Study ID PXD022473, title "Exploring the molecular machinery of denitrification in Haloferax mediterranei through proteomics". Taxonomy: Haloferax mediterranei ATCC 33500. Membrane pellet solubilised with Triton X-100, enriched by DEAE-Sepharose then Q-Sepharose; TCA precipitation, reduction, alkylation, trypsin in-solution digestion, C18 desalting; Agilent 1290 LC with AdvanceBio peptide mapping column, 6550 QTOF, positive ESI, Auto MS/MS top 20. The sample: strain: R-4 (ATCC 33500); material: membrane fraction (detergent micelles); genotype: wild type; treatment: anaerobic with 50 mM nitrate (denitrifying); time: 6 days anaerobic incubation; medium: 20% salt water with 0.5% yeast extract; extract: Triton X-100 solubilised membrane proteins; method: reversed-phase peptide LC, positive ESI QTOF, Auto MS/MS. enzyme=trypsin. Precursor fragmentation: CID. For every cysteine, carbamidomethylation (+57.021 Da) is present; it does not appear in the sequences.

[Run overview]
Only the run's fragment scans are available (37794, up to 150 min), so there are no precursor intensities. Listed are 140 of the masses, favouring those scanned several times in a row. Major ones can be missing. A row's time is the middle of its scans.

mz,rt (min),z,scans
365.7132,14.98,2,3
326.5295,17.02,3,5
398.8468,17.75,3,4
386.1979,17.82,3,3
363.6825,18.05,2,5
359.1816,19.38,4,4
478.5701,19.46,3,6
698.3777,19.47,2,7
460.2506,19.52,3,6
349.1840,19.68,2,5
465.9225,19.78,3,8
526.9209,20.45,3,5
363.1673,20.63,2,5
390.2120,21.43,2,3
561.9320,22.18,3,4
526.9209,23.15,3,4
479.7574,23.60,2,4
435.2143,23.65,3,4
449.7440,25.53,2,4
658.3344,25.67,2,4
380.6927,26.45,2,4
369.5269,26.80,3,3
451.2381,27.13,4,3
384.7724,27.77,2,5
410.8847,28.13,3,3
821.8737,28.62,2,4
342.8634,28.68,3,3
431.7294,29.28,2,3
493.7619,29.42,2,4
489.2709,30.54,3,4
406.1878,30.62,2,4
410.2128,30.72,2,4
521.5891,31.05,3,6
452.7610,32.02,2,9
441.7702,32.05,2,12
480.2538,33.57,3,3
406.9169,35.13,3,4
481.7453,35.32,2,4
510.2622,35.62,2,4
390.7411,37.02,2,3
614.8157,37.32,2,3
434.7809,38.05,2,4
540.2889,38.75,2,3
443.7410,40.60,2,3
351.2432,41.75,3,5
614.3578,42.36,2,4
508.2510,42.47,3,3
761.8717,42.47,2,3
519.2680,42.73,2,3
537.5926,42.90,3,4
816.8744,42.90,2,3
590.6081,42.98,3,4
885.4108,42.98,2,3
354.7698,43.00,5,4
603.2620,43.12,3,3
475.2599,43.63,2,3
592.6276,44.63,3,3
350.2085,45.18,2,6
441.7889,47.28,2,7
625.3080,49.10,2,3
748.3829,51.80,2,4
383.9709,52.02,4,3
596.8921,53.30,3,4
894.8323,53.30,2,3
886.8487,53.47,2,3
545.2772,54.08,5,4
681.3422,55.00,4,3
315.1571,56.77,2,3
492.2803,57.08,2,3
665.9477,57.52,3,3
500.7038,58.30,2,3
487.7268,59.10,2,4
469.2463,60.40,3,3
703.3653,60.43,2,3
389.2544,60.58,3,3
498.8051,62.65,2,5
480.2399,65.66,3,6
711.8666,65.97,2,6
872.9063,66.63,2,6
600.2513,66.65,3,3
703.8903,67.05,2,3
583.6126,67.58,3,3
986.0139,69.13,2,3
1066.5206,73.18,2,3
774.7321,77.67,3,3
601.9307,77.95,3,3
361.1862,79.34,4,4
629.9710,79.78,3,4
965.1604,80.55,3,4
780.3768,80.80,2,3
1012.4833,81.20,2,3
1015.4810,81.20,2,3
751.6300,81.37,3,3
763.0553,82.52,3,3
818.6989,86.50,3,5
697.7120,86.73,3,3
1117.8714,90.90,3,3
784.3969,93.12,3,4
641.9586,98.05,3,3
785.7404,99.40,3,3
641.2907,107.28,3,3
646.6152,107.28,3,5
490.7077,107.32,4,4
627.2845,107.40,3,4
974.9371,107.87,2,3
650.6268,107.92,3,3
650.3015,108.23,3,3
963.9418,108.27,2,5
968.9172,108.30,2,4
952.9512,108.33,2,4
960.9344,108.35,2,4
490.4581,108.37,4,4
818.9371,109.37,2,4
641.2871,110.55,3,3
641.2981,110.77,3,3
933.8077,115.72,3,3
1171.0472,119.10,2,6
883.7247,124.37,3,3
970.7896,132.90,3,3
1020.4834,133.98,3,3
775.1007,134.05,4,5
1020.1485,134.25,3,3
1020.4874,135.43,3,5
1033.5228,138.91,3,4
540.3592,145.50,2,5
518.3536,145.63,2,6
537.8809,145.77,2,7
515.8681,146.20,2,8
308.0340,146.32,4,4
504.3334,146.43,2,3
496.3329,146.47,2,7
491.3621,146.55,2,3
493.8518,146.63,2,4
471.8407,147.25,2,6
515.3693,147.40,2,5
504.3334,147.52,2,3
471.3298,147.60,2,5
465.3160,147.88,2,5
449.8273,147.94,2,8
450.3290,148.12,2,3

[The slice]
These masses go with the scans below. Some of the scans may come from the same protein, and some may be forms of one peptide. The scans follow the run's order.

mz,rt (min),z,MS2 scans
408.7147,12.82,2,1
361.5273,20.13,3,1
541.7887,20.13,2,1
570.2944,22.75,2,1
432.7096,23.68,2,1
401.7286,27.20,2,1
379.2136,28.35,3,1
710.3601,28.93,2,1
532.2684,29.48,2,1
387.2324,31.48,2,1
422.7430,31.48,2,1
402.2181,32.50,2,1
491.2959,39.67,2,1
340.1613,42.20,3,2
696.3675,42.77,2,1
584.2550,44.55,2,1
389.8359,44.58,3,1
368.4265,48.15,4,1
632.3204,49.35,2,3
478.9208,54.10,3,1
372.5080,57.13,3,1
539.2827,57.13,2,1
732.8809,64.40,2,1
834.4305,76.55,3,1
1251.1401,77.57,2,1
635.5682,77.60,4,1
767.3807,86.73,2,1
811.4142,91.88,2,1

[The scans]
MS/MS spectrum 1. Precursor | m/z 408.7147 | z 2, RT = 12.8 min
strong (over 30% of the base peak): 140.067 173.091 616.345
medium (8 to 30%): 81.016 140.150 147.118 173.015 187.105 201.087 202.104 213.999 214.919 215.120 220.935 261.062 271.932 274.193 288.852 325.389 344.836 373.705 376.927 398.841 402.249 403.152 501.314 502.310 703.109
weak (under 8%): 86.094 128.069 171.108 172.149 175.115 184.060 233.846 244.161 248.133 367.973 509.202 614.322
Candidates: {"AEDVQVR": "good, 90%"}
Assigned peaks: 173.091 a2 | 201.087 b2 | 402.249 y3 | 501.314 y4 | 616.345 y5

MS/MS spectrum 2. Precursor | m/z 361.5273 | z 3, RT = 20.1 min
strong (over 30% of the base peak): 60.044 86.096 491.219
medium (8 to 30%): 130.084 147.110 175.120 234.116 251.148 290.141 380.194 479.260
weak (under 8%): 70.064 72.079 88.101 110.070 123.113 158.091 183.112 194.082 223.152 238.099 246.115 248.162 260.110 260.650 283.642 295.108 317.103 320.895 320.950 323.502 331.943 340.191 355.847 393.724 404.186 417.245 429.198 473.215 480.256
Candidates: {"IHEVLSNDR": "firm, 99%"}
Assigned peaks: 60.044 imm(S) | 72.079 imm(V) | 86.096 imm(L/I) | 110.070 imm(H) | 158.091 y1-NH3 | 175.120 y1 | 194.082 y3-NH3++ | 223.152 a2 | 246.115 y4++ | 251.148 b2 | 290.141 y2 | 340.191 b6++ | 355.847 prec-NH3+++ | 380.194 b3 | 404.186 y3 | 473.215 y4-H2O | 479.260 b4 | 491.219 y4

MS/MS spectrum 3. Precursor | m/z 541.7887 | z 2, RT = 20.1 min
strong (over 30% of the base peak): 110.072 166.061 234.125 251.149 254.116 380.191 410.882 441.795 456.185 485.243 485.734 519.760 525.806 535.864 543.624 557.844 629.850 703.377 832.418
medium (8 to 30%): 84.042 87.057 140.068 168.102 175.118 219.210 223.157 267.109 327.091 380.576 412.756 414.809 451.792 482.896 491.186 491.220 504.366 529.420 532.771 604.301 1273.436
The same neutral mass as scan 2, in a different charge state and at about the same time. The peaks in common include that scan's b2, b3, y1 and y4.
Candidates: {"IHEVLSNDR": "firm, 99%"}
Assigned peaks: 110.072 imm(H) | 175.118 y1 | 223.157 a2 | 251.149 b2 | 380.191 b3 | 485.243 y8++ | 491.220 y4 | 532.771 prec-H2O++ | 604.301 y5 | 703.377 y6 | 832.418 y7

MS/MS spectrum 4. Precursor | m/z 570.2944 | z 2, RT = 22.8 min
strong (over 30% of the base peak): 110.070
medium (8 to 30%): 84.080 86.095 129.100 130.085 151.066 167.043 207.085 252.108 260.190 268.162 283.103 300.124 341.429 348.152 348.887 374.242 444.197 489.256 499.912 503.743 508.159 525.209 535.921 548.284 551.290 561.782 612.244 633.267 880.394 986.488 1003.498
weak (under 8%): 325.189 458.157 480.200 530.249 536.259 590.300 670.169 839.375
Candidates: {"HNNALTDGGLK": "good, 90%"}
Assigned peaks: 84.080 imm(K-NH3) | 86.095 imm(L/I) | 110.070 imm(H) | 130.085 y1-NH3 | 252.108 b2 | 374.242 y4 | 561.782 prec-NH3++ | 880.394 b9

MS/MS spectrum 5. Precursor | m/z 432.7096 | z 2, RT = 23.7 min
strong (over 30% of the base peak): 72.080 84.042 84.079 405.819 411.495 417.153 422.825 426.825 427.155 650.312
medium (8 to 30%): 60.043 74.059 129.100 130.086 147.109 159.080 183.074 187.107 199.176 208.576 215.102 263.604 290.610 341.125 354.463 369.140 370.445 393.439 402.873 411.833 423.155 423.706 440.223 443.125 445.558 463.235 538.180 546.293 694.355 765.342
Candidates: {"VDTSWEK": "fair, 75%"}
Assigned peaks: 60.043 imm(S) | 72.080 imm(V) | 74.059 imm(T) | 130.086 y1-NH3 | 187.107 a2 | 215.102 b2 | 423.706 prec-H2O++ | 650.312 y5 | 765.342 y6

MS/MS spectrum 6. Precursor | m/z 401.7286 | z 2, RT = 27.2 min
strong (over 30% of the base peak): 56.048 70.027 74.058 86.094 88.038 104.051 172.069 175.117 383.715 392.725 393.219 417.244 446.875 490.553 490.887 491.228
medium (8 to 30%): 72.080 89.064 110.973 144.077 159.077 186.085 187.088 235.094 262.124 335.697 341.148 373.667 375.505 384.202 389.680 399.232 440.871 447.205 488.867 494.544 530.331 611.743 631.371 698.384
Candidates: {"NGTLEIR": "firm, 99%"}
Assigned peaks: 74.058 imm(T) | 86.094 imm(L/I) | 144.077 a2 | 172.069 b2 | 175.117 y1 | 335.697 y6-H2O++ | 392.725 prec-H2O++ | 399.232 y3-H2O | 417.244 y3 | 530.331 y4 | 631.371 y5

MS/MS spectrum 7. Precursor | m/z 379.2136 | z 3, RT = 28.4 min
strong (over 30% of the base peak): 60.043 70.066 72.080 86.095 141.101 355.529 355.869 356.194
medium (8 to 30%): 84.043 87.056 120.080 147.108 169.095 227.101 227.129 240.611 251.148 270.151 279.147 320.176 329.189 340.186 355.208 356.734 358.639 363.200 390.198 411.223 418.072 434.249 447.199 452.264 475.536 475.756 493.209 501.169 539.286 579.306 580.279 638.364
Candidates: {"APELSVSPHAK": "good, 90%"}
Assigned peaks: 70.066 imm(P) | 72.080 imm(V) | 86.095 imm(L/I) | 141.101 a2 | 169.095 b2 | 227.101 int PE | 270.151 y5++ | 340.186 int PEL | 355.208 y3 | 355.529 y10+++ | 363.200 y7++ | 411.223 b4 | 434.249 y4-H2O | 452.264 y4 | 475.756 y9-NH3++ | 539.286 y5 | 579.306 b6-H2O | 638.364 y6

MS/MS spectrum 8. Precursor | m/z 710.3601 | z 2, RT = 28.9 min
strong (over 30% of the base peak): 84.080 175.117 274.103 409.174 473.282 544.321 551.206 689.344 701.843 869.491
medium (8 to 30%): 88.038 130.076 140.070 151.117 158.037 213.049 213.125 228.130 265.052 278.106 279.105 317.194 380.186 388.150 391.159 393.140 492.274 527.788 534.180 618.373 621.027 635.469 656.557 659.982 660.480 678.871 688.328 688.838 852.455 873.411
Candidates: {"ASDYNPGK[Carbamyl]AGVAAR": "good, 90%"}
Assigned peaks: 88.038 imm(D) | 175.117 y1 | 274.103 b3 | 317.194 y3 | 393.140 int DYN | 473.282 y5 | 492.274 y10++ | 534.180 b5-NH3 | 544.321 y6 | 551.206 b5 | 701.843 prec-NH3++ | 852.455 y9-NH3 | 869.491 y9

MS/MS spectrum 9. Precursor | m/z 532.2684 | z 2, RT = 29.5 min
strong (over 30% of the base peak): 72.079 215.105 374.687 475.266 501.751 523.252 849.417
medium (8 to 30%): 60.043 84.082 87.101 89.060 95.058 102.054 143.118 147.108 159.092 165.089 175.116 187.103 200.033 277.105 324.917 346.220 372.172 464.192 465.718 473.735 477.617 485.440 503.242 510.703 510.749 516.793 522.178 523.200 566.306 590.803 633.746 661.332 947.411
Candidates: {"VDTSWEK[Carbamyl]R": "good, 90%"}
Assigned peaks: 60.043 imm(S) | 72.079 imm(V) | 102.054 imm(E) | 159.092 imm(W) | 175.116 y1 | 215.105 b2 | 346.220 y2 | 374.687 y5++ | 475.266 y3 | 523.252 prec-H2O++ | 661.332 y4 | 849.417 y6 | 947.411 y7-NH3

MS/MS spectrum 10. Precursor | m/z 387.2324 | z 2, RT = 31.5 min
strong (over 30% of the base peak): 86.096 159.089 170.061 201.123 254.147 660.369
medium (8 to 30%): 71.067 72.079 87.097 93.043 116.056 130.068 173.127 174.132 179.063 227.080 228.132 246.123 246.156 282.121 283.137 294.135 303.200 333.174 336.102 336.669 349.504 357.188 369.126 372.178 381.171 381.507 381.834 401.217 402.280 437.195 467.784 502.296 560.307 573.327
Candidates: {"LSALVDR": "good, 95%"}
Assigned peaks: 72.079 imm(V) | 86.096 imm(L/I) | 173.127 a2 | 201.123 b2 | 254.147 b3-H2O | 502.296 y4 | 573.327 y5 | 660.369 y6

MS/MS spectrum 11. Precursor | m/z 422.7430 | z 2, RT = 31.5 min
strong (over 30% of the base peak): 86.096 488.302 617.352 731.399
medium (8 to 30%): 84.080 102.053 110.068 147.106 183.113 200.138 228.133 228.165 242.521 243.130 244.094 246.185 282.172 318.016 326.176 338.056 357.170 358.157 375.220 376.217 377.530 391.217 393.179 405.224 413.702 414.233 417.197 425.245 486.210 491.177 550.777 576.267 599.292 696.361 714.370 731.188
Candidates: {"LNELEVK": "firm, 98%"}
Assigned peaks: 84.080 imm(K-NH3) | 86.096 imm(L/I) | 102.053 imm(E) | 200.138 a2 | 228.133 b2 | 246.185 y2 | 357.170 b3 | 375.220 y3 | 414.233 prec-NH3++ | 488.302 y4 | 599.292 b5 | 617.352 y5 | 714.370 y6-NH3 | 731.399 y6

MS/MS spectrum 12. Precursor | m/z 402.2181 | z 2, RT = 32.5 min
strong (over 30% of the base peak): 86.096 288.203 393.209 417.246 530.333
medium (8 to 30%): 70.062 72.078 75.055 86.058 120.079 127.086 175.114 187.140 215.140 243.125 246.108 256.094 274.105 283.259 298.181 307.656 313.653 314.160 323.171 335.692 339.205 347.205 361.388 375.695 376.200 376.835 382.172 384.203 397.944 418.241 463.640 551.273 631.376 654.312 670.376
Relative to scan 6, the neutral mass is about 0.98 Da heavier. Recurring here: scan 6's y3, y4 and y5.
Candidates: {"N[Deamidated]GTLEIR": "good, 95%"}
Assigned peaks: 86.096 imm(L/I) | 215.140 int TL | 246.108 a3 | 256.094 b3-H2O | 274.105 b3 | 288.203 y2 | 335.692 y6-H2O++ | 393.209 prec-H2O++ | 417.246 y3 | 530.333 y4 | 631.376 y5

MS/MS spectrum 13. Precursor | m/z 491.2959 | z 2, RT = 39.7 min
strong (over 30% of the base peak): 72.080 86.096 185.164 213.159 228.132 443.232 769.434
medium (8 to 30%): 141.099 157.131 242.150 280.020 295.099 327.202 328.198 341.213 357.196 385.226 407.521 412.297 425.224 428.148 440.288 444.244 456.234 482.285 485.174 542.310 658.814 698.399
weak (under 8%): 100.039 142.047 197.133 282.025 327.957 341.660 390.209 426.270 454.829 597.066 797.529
Candidates: {"VLAGVVPGNR": "firm, 99%"}
Assigned peaks: 72.080 imm(V) | 86.096 imm(L/I) | 185.164 a2 | 213.159 b2 | 242.150 int LAG | 327.202 int AGVV | 341.213 b4 | 385.226 y8++ | 425.224 y4-H2O | 440.288 b5 | 443.232 y4 | 482.285 prec-H2O++ | 542.310 y5 | 698.399 y7 | 769.434 y8

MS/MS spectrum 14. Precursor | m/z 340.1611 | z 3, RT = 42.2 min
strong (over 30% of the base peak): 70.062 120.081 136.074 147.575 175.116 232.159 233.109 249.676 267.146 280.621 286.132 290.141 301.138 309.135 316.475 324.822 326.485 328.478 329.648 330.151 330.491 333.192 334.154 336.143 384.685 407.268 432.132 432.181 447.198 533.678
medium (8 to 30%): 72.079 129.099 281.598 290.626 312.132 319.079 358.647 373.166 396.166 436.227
Candidates: unidentified

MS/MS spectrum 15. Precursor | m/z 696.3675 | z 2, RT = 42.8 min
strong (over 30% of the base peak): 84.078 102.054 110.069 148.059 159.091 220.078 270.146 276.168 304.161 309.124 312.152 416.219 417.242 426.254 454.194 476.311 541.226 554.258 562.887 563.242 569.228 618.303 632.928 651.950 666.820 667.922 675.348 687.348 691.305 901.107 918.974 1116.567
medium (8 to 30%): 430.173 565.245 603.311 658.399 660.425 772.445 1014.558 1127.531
Candidates: {"KFGESAANAVLER": "good, 90%"}
Assigned peaks: 102.054 imm(E) | 276.168 b2 | 304.161 y2 | 417.242 y3 | 772.445 y7 | 1116.567 y11

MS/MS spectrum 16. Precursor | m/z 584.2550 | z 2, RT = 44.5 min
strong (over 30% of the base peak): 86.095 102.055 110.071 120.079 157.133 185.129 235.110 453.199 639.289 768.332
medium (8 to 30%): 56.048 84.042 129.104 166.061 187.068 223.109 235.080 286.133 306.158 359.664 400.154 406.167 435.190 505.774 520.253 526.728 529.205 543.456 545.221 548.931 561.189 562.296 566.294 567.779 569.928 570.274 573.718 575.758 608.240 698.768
Candidates: {"DFHEGFEMR": "good, 90%"}
Assigned peaks: 102.055 imm(E) | 110.071 imm(H) | 120.079 imm(F) | 235.110 a2 | 306.158 y2 | 400.154 b3 | 453.199 y7++ | 526.728 y8++ | 529.205 b4 | 639.289 y5 | 768.332 y6

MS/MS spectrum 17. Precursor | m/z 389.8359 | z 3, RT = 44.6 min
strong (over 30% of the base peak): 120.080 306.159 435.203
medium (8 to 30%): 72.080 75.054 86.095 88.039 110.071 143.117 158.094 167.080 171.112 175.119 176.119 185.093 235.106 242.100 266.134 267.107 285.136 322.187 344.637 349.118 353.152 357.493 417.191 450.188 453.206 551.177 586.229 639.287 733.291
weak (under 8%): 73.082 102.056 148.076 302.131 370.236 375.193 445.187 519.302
The same neutral mass as scan 16, at another charge and at about the same time. Shared peaks include that scan's y2, y5 and y7++.
Candidates: {"DFHEGFEMR": "firm, 99%"}
Assigned peaks: 88.039 a1 | 102.056 imm(E) | 110.071 imm(H) | 120.080 imm(F) | 158.094 y1-NH3 | 175.119 y1 | 235.106 a2 | 267.107 int HE | 285.136 int FH | 306.159 y2 | 417.191 y3-H2O | 435.203 y3 | 453.206 y7++ | 586.229 b5 | 639.287 y5 | 733.291 b6

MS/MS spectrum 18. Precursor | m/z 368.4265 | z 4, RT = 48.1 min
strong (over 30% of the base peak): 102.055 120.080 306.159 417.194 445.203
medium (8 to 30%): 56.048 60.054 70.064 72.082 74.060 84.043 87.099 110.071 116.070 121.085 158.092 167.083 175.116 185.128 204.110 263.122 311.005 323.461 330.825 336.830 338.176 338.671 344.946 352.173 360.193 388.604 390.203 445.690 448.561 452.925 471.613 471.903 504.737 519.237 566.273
Candidates: {"FRDFHEGFEMR": "good, 90%"}
Assigned peaks: 102.055 imm(E) | 110.071 imm(H) | 120.080 imm(F) | 158.092 y1-NH3 | 175.116 y1 | 306.159 y2 | 352.173 b5++ | 417.194 y3-H2O | 445.203 b7++ | 566.273 b4

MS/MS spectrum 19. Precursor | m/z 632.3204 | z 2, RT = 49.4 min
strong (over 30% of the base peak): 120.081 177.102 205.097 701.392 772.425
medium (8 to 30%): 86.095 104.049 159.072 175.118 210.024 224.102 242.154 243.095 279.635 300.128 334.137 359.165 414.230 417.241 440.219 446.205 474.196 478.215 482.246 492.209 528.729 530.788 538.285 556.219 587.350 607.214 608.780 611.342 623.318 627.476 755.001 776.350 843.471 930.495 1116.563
Candidates: {"FGESAANAVLER": "firm, 99%"}
Assigned peaks: 86.095 imm(L/I) | 120.081 imm(F) | 175.118 y1 | 177.102 a2 | 205.097 b2 | 334.137 b3 | 417.241 y3 | 474.196 b5-H2O | 492.209 b5 | 587.350 y5 | 623.318 prec-H2O++ | 701.392 y6 | 772.425 y7 | 843.471 y8 | 930.495 y9 | 1116.563 y11

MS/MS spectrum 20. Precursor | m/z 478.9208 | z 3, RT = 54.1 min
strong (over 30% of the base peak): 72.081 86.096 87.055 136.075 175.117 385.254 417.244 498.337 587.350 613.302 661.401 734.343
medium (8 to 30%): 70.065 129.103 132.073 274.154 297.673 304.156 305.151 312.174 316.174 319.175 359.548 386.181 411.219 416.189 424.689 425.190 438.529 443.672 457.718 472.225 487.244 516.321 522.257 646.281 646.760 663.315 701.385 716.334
Compared with scan 19, this peptide measures about 171.11 Da heavier. Shared peaks include scan 19's y1, y3, y5 and y6. Moved by the same mass: that scan's b5 to 663.315 (b6 here).
Candidates: {"K[Carbamyl]FGESAANAVLER": "fair, 70%", "[Carbamyl]-KFGESAANAVLER": "speculative, 10%"}
Too few site-determining ions to place the modification firmly.
Assigned peaks (top candidate): 72.081 imm(V) | 86.096 imm(L/I) | 87.055 imm(N) | 175.117 y1 | 304.156 y2 | 319.175 b2 | 416.189 b8-NH3++ | 417.244 y3 | 516.321 y4 | 587.350 y5 | 646.281 b6-NH3 | 663.315 b6 | 701.385 y6 | 716.334 b7-H2O | 734.343 b7

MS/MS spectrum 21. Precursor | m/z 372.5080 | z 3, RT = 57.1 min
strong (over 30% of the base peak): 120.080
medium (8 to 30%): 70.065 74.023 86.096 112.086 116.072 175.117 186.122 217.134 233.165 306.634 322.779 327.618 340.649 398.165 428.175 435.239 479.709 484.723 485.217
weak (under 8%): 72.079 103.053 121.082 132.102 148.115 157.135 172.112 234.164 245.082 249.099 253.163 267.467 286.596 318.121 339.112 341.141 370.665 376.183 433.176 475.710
Candidates: {"FLDGEVEIR, carrying a calcium ion in place of two protons (+37.947 Da) at an undetermined site": "good, 90%"}
Assigned peaks: 72.079 imm(V) | 86.096 imm(L/I) | 112.086 imm(R-NH3) | 120.080 imm(F) | 175.117 y1 | 233.165 a2 | 370.665 y6++ | 376.183 b3 | 428.175 y7++ | 475.710 y8-H2O++

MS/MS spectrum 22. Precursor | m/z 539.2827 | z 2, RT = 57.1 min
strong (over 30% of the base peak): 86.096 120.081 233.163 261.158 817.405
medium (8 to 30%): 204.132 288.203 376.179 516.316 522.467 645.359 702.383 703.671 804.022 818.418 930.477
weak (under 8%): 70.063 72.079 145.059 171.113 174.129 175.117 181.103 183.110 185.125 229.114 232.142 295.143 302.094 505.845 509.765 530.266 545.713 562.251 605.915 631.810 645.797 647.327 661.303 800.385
Candidates: {"FLDGEVEIR": "firm, 99%"}
Assigned peaks: 72.079 imm(V) | 86.096 imm(L/I) | 120.081 imm(F) | 175.117 y1 | 233.163 a2 | 261.158 b2 | 288.203 y2 | 516.316 y4 | 562.251 b5 | 645.359 y5 | 702.383 y6 | 800.385 y7-NH3 | 817.405 y7 | 930.477 y8

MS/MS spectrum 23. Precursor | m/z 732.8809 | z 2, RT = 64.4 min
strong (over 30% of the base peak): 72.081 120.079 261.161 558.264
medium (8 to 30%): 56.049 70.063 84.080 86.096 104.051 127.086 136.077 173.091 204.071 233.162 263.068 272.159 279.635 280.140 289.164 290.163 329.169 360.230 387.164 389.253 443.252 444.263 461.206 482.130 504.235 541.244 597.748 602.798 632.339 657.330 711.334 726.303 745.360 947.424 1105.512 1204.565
Candidates: {"FLVGDSDVAGDITR": "good, 90%"}
Assigned peaks: 72.081 imm(V) | 86.096 imm(L/I) | 120.079 imm(F) | 233.162 a2 | 261.161 b2 | 360.230 b3 | 389.253 y3 | 602.798 y12++ | 632.339 y6 | 1105.512 y11

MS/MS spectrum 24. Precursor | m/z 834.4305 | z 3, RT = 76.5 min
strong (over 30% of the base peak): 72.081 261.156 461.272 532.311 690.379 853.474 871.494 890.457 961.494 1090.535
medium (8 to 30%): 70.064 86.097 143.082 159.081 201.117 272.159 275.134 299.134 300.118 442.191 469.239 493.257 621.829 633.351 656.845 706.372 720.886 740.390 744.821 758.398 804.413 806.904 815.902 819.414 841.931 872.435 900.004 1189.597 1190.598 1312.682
Candidates: {"GLTLSGSAALPSDAAVEAAEGTATVNK": "firm, 99%"}
Assigned peaks: 70.064 imm(P) | 72.081 imm(V) | 86.097 imm(L/I) | 143.082 int AA | 261.156 y2 | 272.159 b3 | 300.118 int PSD | 442.191 int PSDAA | 461.272 y4 | 532.311 y5 | 621.829 y13-H2O++ | 633.351 y6 | 690.379 y7 | 740.390 b9-H2O | 758.398 b9 | 806.904 y17-H2O++ | 815.902 y17++ | 819.414 y8 | 853.474 b10-H2O | 871.494 b10 | 872.435 y18++ | 890.457 y9 | 961.494 y10 | 1090.535 y11 | 1189.597 y12 | 1190.598 y12 isotope | 1312.682 b15

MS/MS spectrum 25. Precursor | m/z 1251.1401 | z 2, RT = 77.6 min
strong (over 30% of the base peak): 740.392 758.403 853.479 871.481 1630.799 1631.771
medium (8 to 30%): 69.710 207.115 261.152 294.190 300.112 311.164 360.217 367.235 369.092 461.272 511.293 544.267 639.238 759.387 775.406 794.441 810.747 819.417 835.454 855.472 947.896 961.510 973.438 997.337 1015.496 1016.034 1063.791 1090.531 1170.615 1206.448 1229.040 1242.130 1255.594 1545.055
The same neutral mass as scan 24, in a different charge state. The peaks in common include scan 24's b9, b10, y2, y4, y8, y10 and y11.
Candidates: {"GLTLSGSAALPSDAAVEAAEGTATVNK": "good, 90%"}
Assigned peaks: 261.152 y2 | 360.217 y3 | 367.235 b4-H2O | 461.272 y4 | 511.293 b6-H2O | 740.392 b9-H2O | 758.403 b9 | 819.417 y8 | 853.479 b10-H2O | 871.481 b10 | 961.510 y10 | 1015.496 y22++ | 1090.531 y11 | 1170.615 b13 | 1242.130 prec-H2O++ | 1630.799 y17

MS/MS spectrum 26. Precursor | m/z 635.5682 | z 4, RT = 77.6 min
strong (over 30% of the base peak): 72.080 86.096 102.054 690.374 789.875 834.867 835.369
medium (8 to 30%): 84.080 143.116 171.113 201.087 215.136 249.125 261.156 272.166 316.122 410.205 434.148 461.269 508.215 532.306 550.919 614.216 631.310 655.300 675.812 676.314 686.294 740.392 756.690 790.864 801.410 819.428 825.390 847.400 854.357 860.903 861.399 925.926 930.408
Candidates: {"GLTLSGSAALPSDAAVEAAEGTATVNK + a potassium ion in place of a proton (+37.956 Da) (site open)": "tentative, 40%"}
Assigned peaks: 72.080 imm(V) | 84.080 imm(K-NH3) | 86.096 imm(L/I) | 102.054 imm(E) | 143.116 a2 | 171.113 b2 | 201.087 int EA | 215.136 int LT | 261.156 y2 | 461.269 y4 | 532.306 y5 | 631.310 prec-NH3++++ | 690.374 y7 | 740.392 b9-H2O | 801.410 y8-H2O | 819.428 y8 | 834.867 y17++ | 835.369 y17++ isotope

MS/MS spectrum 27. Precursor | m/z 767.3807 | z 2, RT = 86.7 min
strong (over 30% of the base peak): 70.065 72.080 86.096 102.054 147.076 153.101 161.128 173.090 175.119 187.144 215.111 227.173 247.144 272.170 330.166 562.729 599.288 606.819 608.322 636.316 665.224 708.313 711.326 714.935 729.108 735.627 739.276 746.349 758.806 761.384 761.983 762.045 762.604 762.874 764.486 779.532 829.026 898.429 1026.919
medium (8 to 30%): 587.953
Candidates: no reliable match

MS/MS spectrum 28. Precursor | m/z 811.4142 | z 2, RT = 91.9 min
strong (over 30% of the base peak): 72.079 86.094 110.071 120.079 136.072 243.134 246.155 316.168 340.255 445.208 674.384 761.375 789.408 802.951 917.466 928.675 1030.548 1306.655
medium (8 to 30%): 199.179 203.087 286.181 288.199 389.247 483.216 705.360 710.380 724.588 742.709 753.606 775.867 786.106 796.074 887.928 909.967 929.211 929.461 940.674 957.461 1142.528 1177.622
Candidates: {"MAIEFLQDGDLTLR": "firm, 99%"}
Assigned peaks: 86.094 imm(L/I) | 120.079 imm(F) | 203.087 b2 | 243.134 int IE | 288.199 y2 | 316.168 b3 | 389.247 y3 | 445.208 b4 | 674.384 y6 | 705.360 b6 | 710.380 y12++ | 789.408 y7 | 917.466 y8 | 1030.548 y9 | 1177.622 y10 | 1306.655 y11

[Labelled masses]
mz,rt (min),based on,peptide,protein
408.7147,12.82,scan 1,AEDVQVR,hsp20
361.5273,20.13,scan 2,IHEVLSNDR,ArsR family transcriptional regulator (I3R1Y5)
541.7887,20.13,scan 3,IHEVLSNDR,ArsR family transcriptional regulator (I3R1Y5)
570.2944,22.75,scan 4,HNNALTDGGLK,Uncharacterized protein (I3R303)
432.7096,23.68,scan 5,VDTSWEK (uncertain),"Uncharacterized protein (I3R303), if the peptide is right"
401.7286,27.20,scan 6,NGTLEIR,hsp20
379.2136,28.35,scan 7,APELSVSPHAK,Uncharacterized protein (I3R303)
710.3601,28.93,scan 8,ASDYNPGK[Carbamyl]AGVAAR,Uncharacterized protein (I3R303)
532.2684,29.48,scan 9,VDTSWEK[Carbamyl]R,Uncharacterized protein (I3R303)
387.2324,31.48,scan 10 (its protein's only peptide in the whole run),LSALVDR,acrR (rests on one peptide)
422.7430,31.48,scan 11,LNELEVK,mviM
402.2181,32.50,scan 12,N[Deamidated]GTLEIR,hsp20
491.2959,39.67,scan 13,VLAGVVPGNR,DUF368 domain-containing protein (I3R4Y9)
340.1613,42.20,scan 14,unknown,-
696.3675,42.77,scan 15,KFGESAANAVLER,hsp20
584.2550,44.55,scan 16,DFHEGFEMR,hsp20
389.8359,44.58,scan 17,DFHEGFEMR,hsp20
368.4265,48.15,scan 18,FRDFHEGFEMR,hsp20
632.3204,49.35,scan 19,FGESAANAVLER,hsp20
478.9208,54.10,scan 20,K[Carbamyl]FGESAANAVLER (uncertain),"hsp20, if the peptide is right"
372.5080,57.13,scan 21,FLDGEVEIR with a calcium ion in place of two protons (+37.947 Da) (unlocalised),hsp20
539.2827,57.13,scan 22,FLDGEVEIR,hsp20
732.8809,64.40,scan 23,FLVGDSDVAGDITR,mviM
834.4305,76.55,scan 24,GLTLSGSAALPSDAAVEAAEGTATVNK,hsp20
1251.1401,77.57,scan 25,GLTLSGSAALPSDAAVEAAEGTATVNK,hsp20
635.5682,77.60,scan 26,GLTLSGSAALPSDAAVEAAEGTATVNK + a potassium ion in place of a proton (+37.956 Da) (site open) (only a guess),"hsp20, if the peptide is right"
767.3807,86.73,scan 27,unknown,-
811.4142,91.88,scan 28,MAIEFLQDGDLTLR,ArsR family transcriptional regulator (I3R1Y5)

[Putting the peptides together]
- Scans 1, 6, 12, 15, 16, 17, 18, 19, 21, 22, 24 and 25: 8 peptides of Hsp20 type chaperone (hsp20, I3R2I7). These scans cover residues 6-18, 54-69, 73-83 and 88-121 of its 166 residues. Scans 20 and 26 may belong here too.
- Scans 2, 3 and 28: 2 peptides of ArsR family transcriptional regulator (HFX_0518, I3R1Y5). These scans cover residues 14-22 and 25-38 of its 165 residues.
- Scans 4, 7, 8 and 9: 4 peptides of Uncharacterized protein (HFX_0892, I3R303). These scans cover residues 166-176, 185-206 and 236-246 of its 279 residues. Scan 5 may belong here too.
- Scans 11 and 23: 2 peptides of Oxidoreductase (mviM, I3R837). These scans cover residues 198-211 and 285-291 of its 389 residues.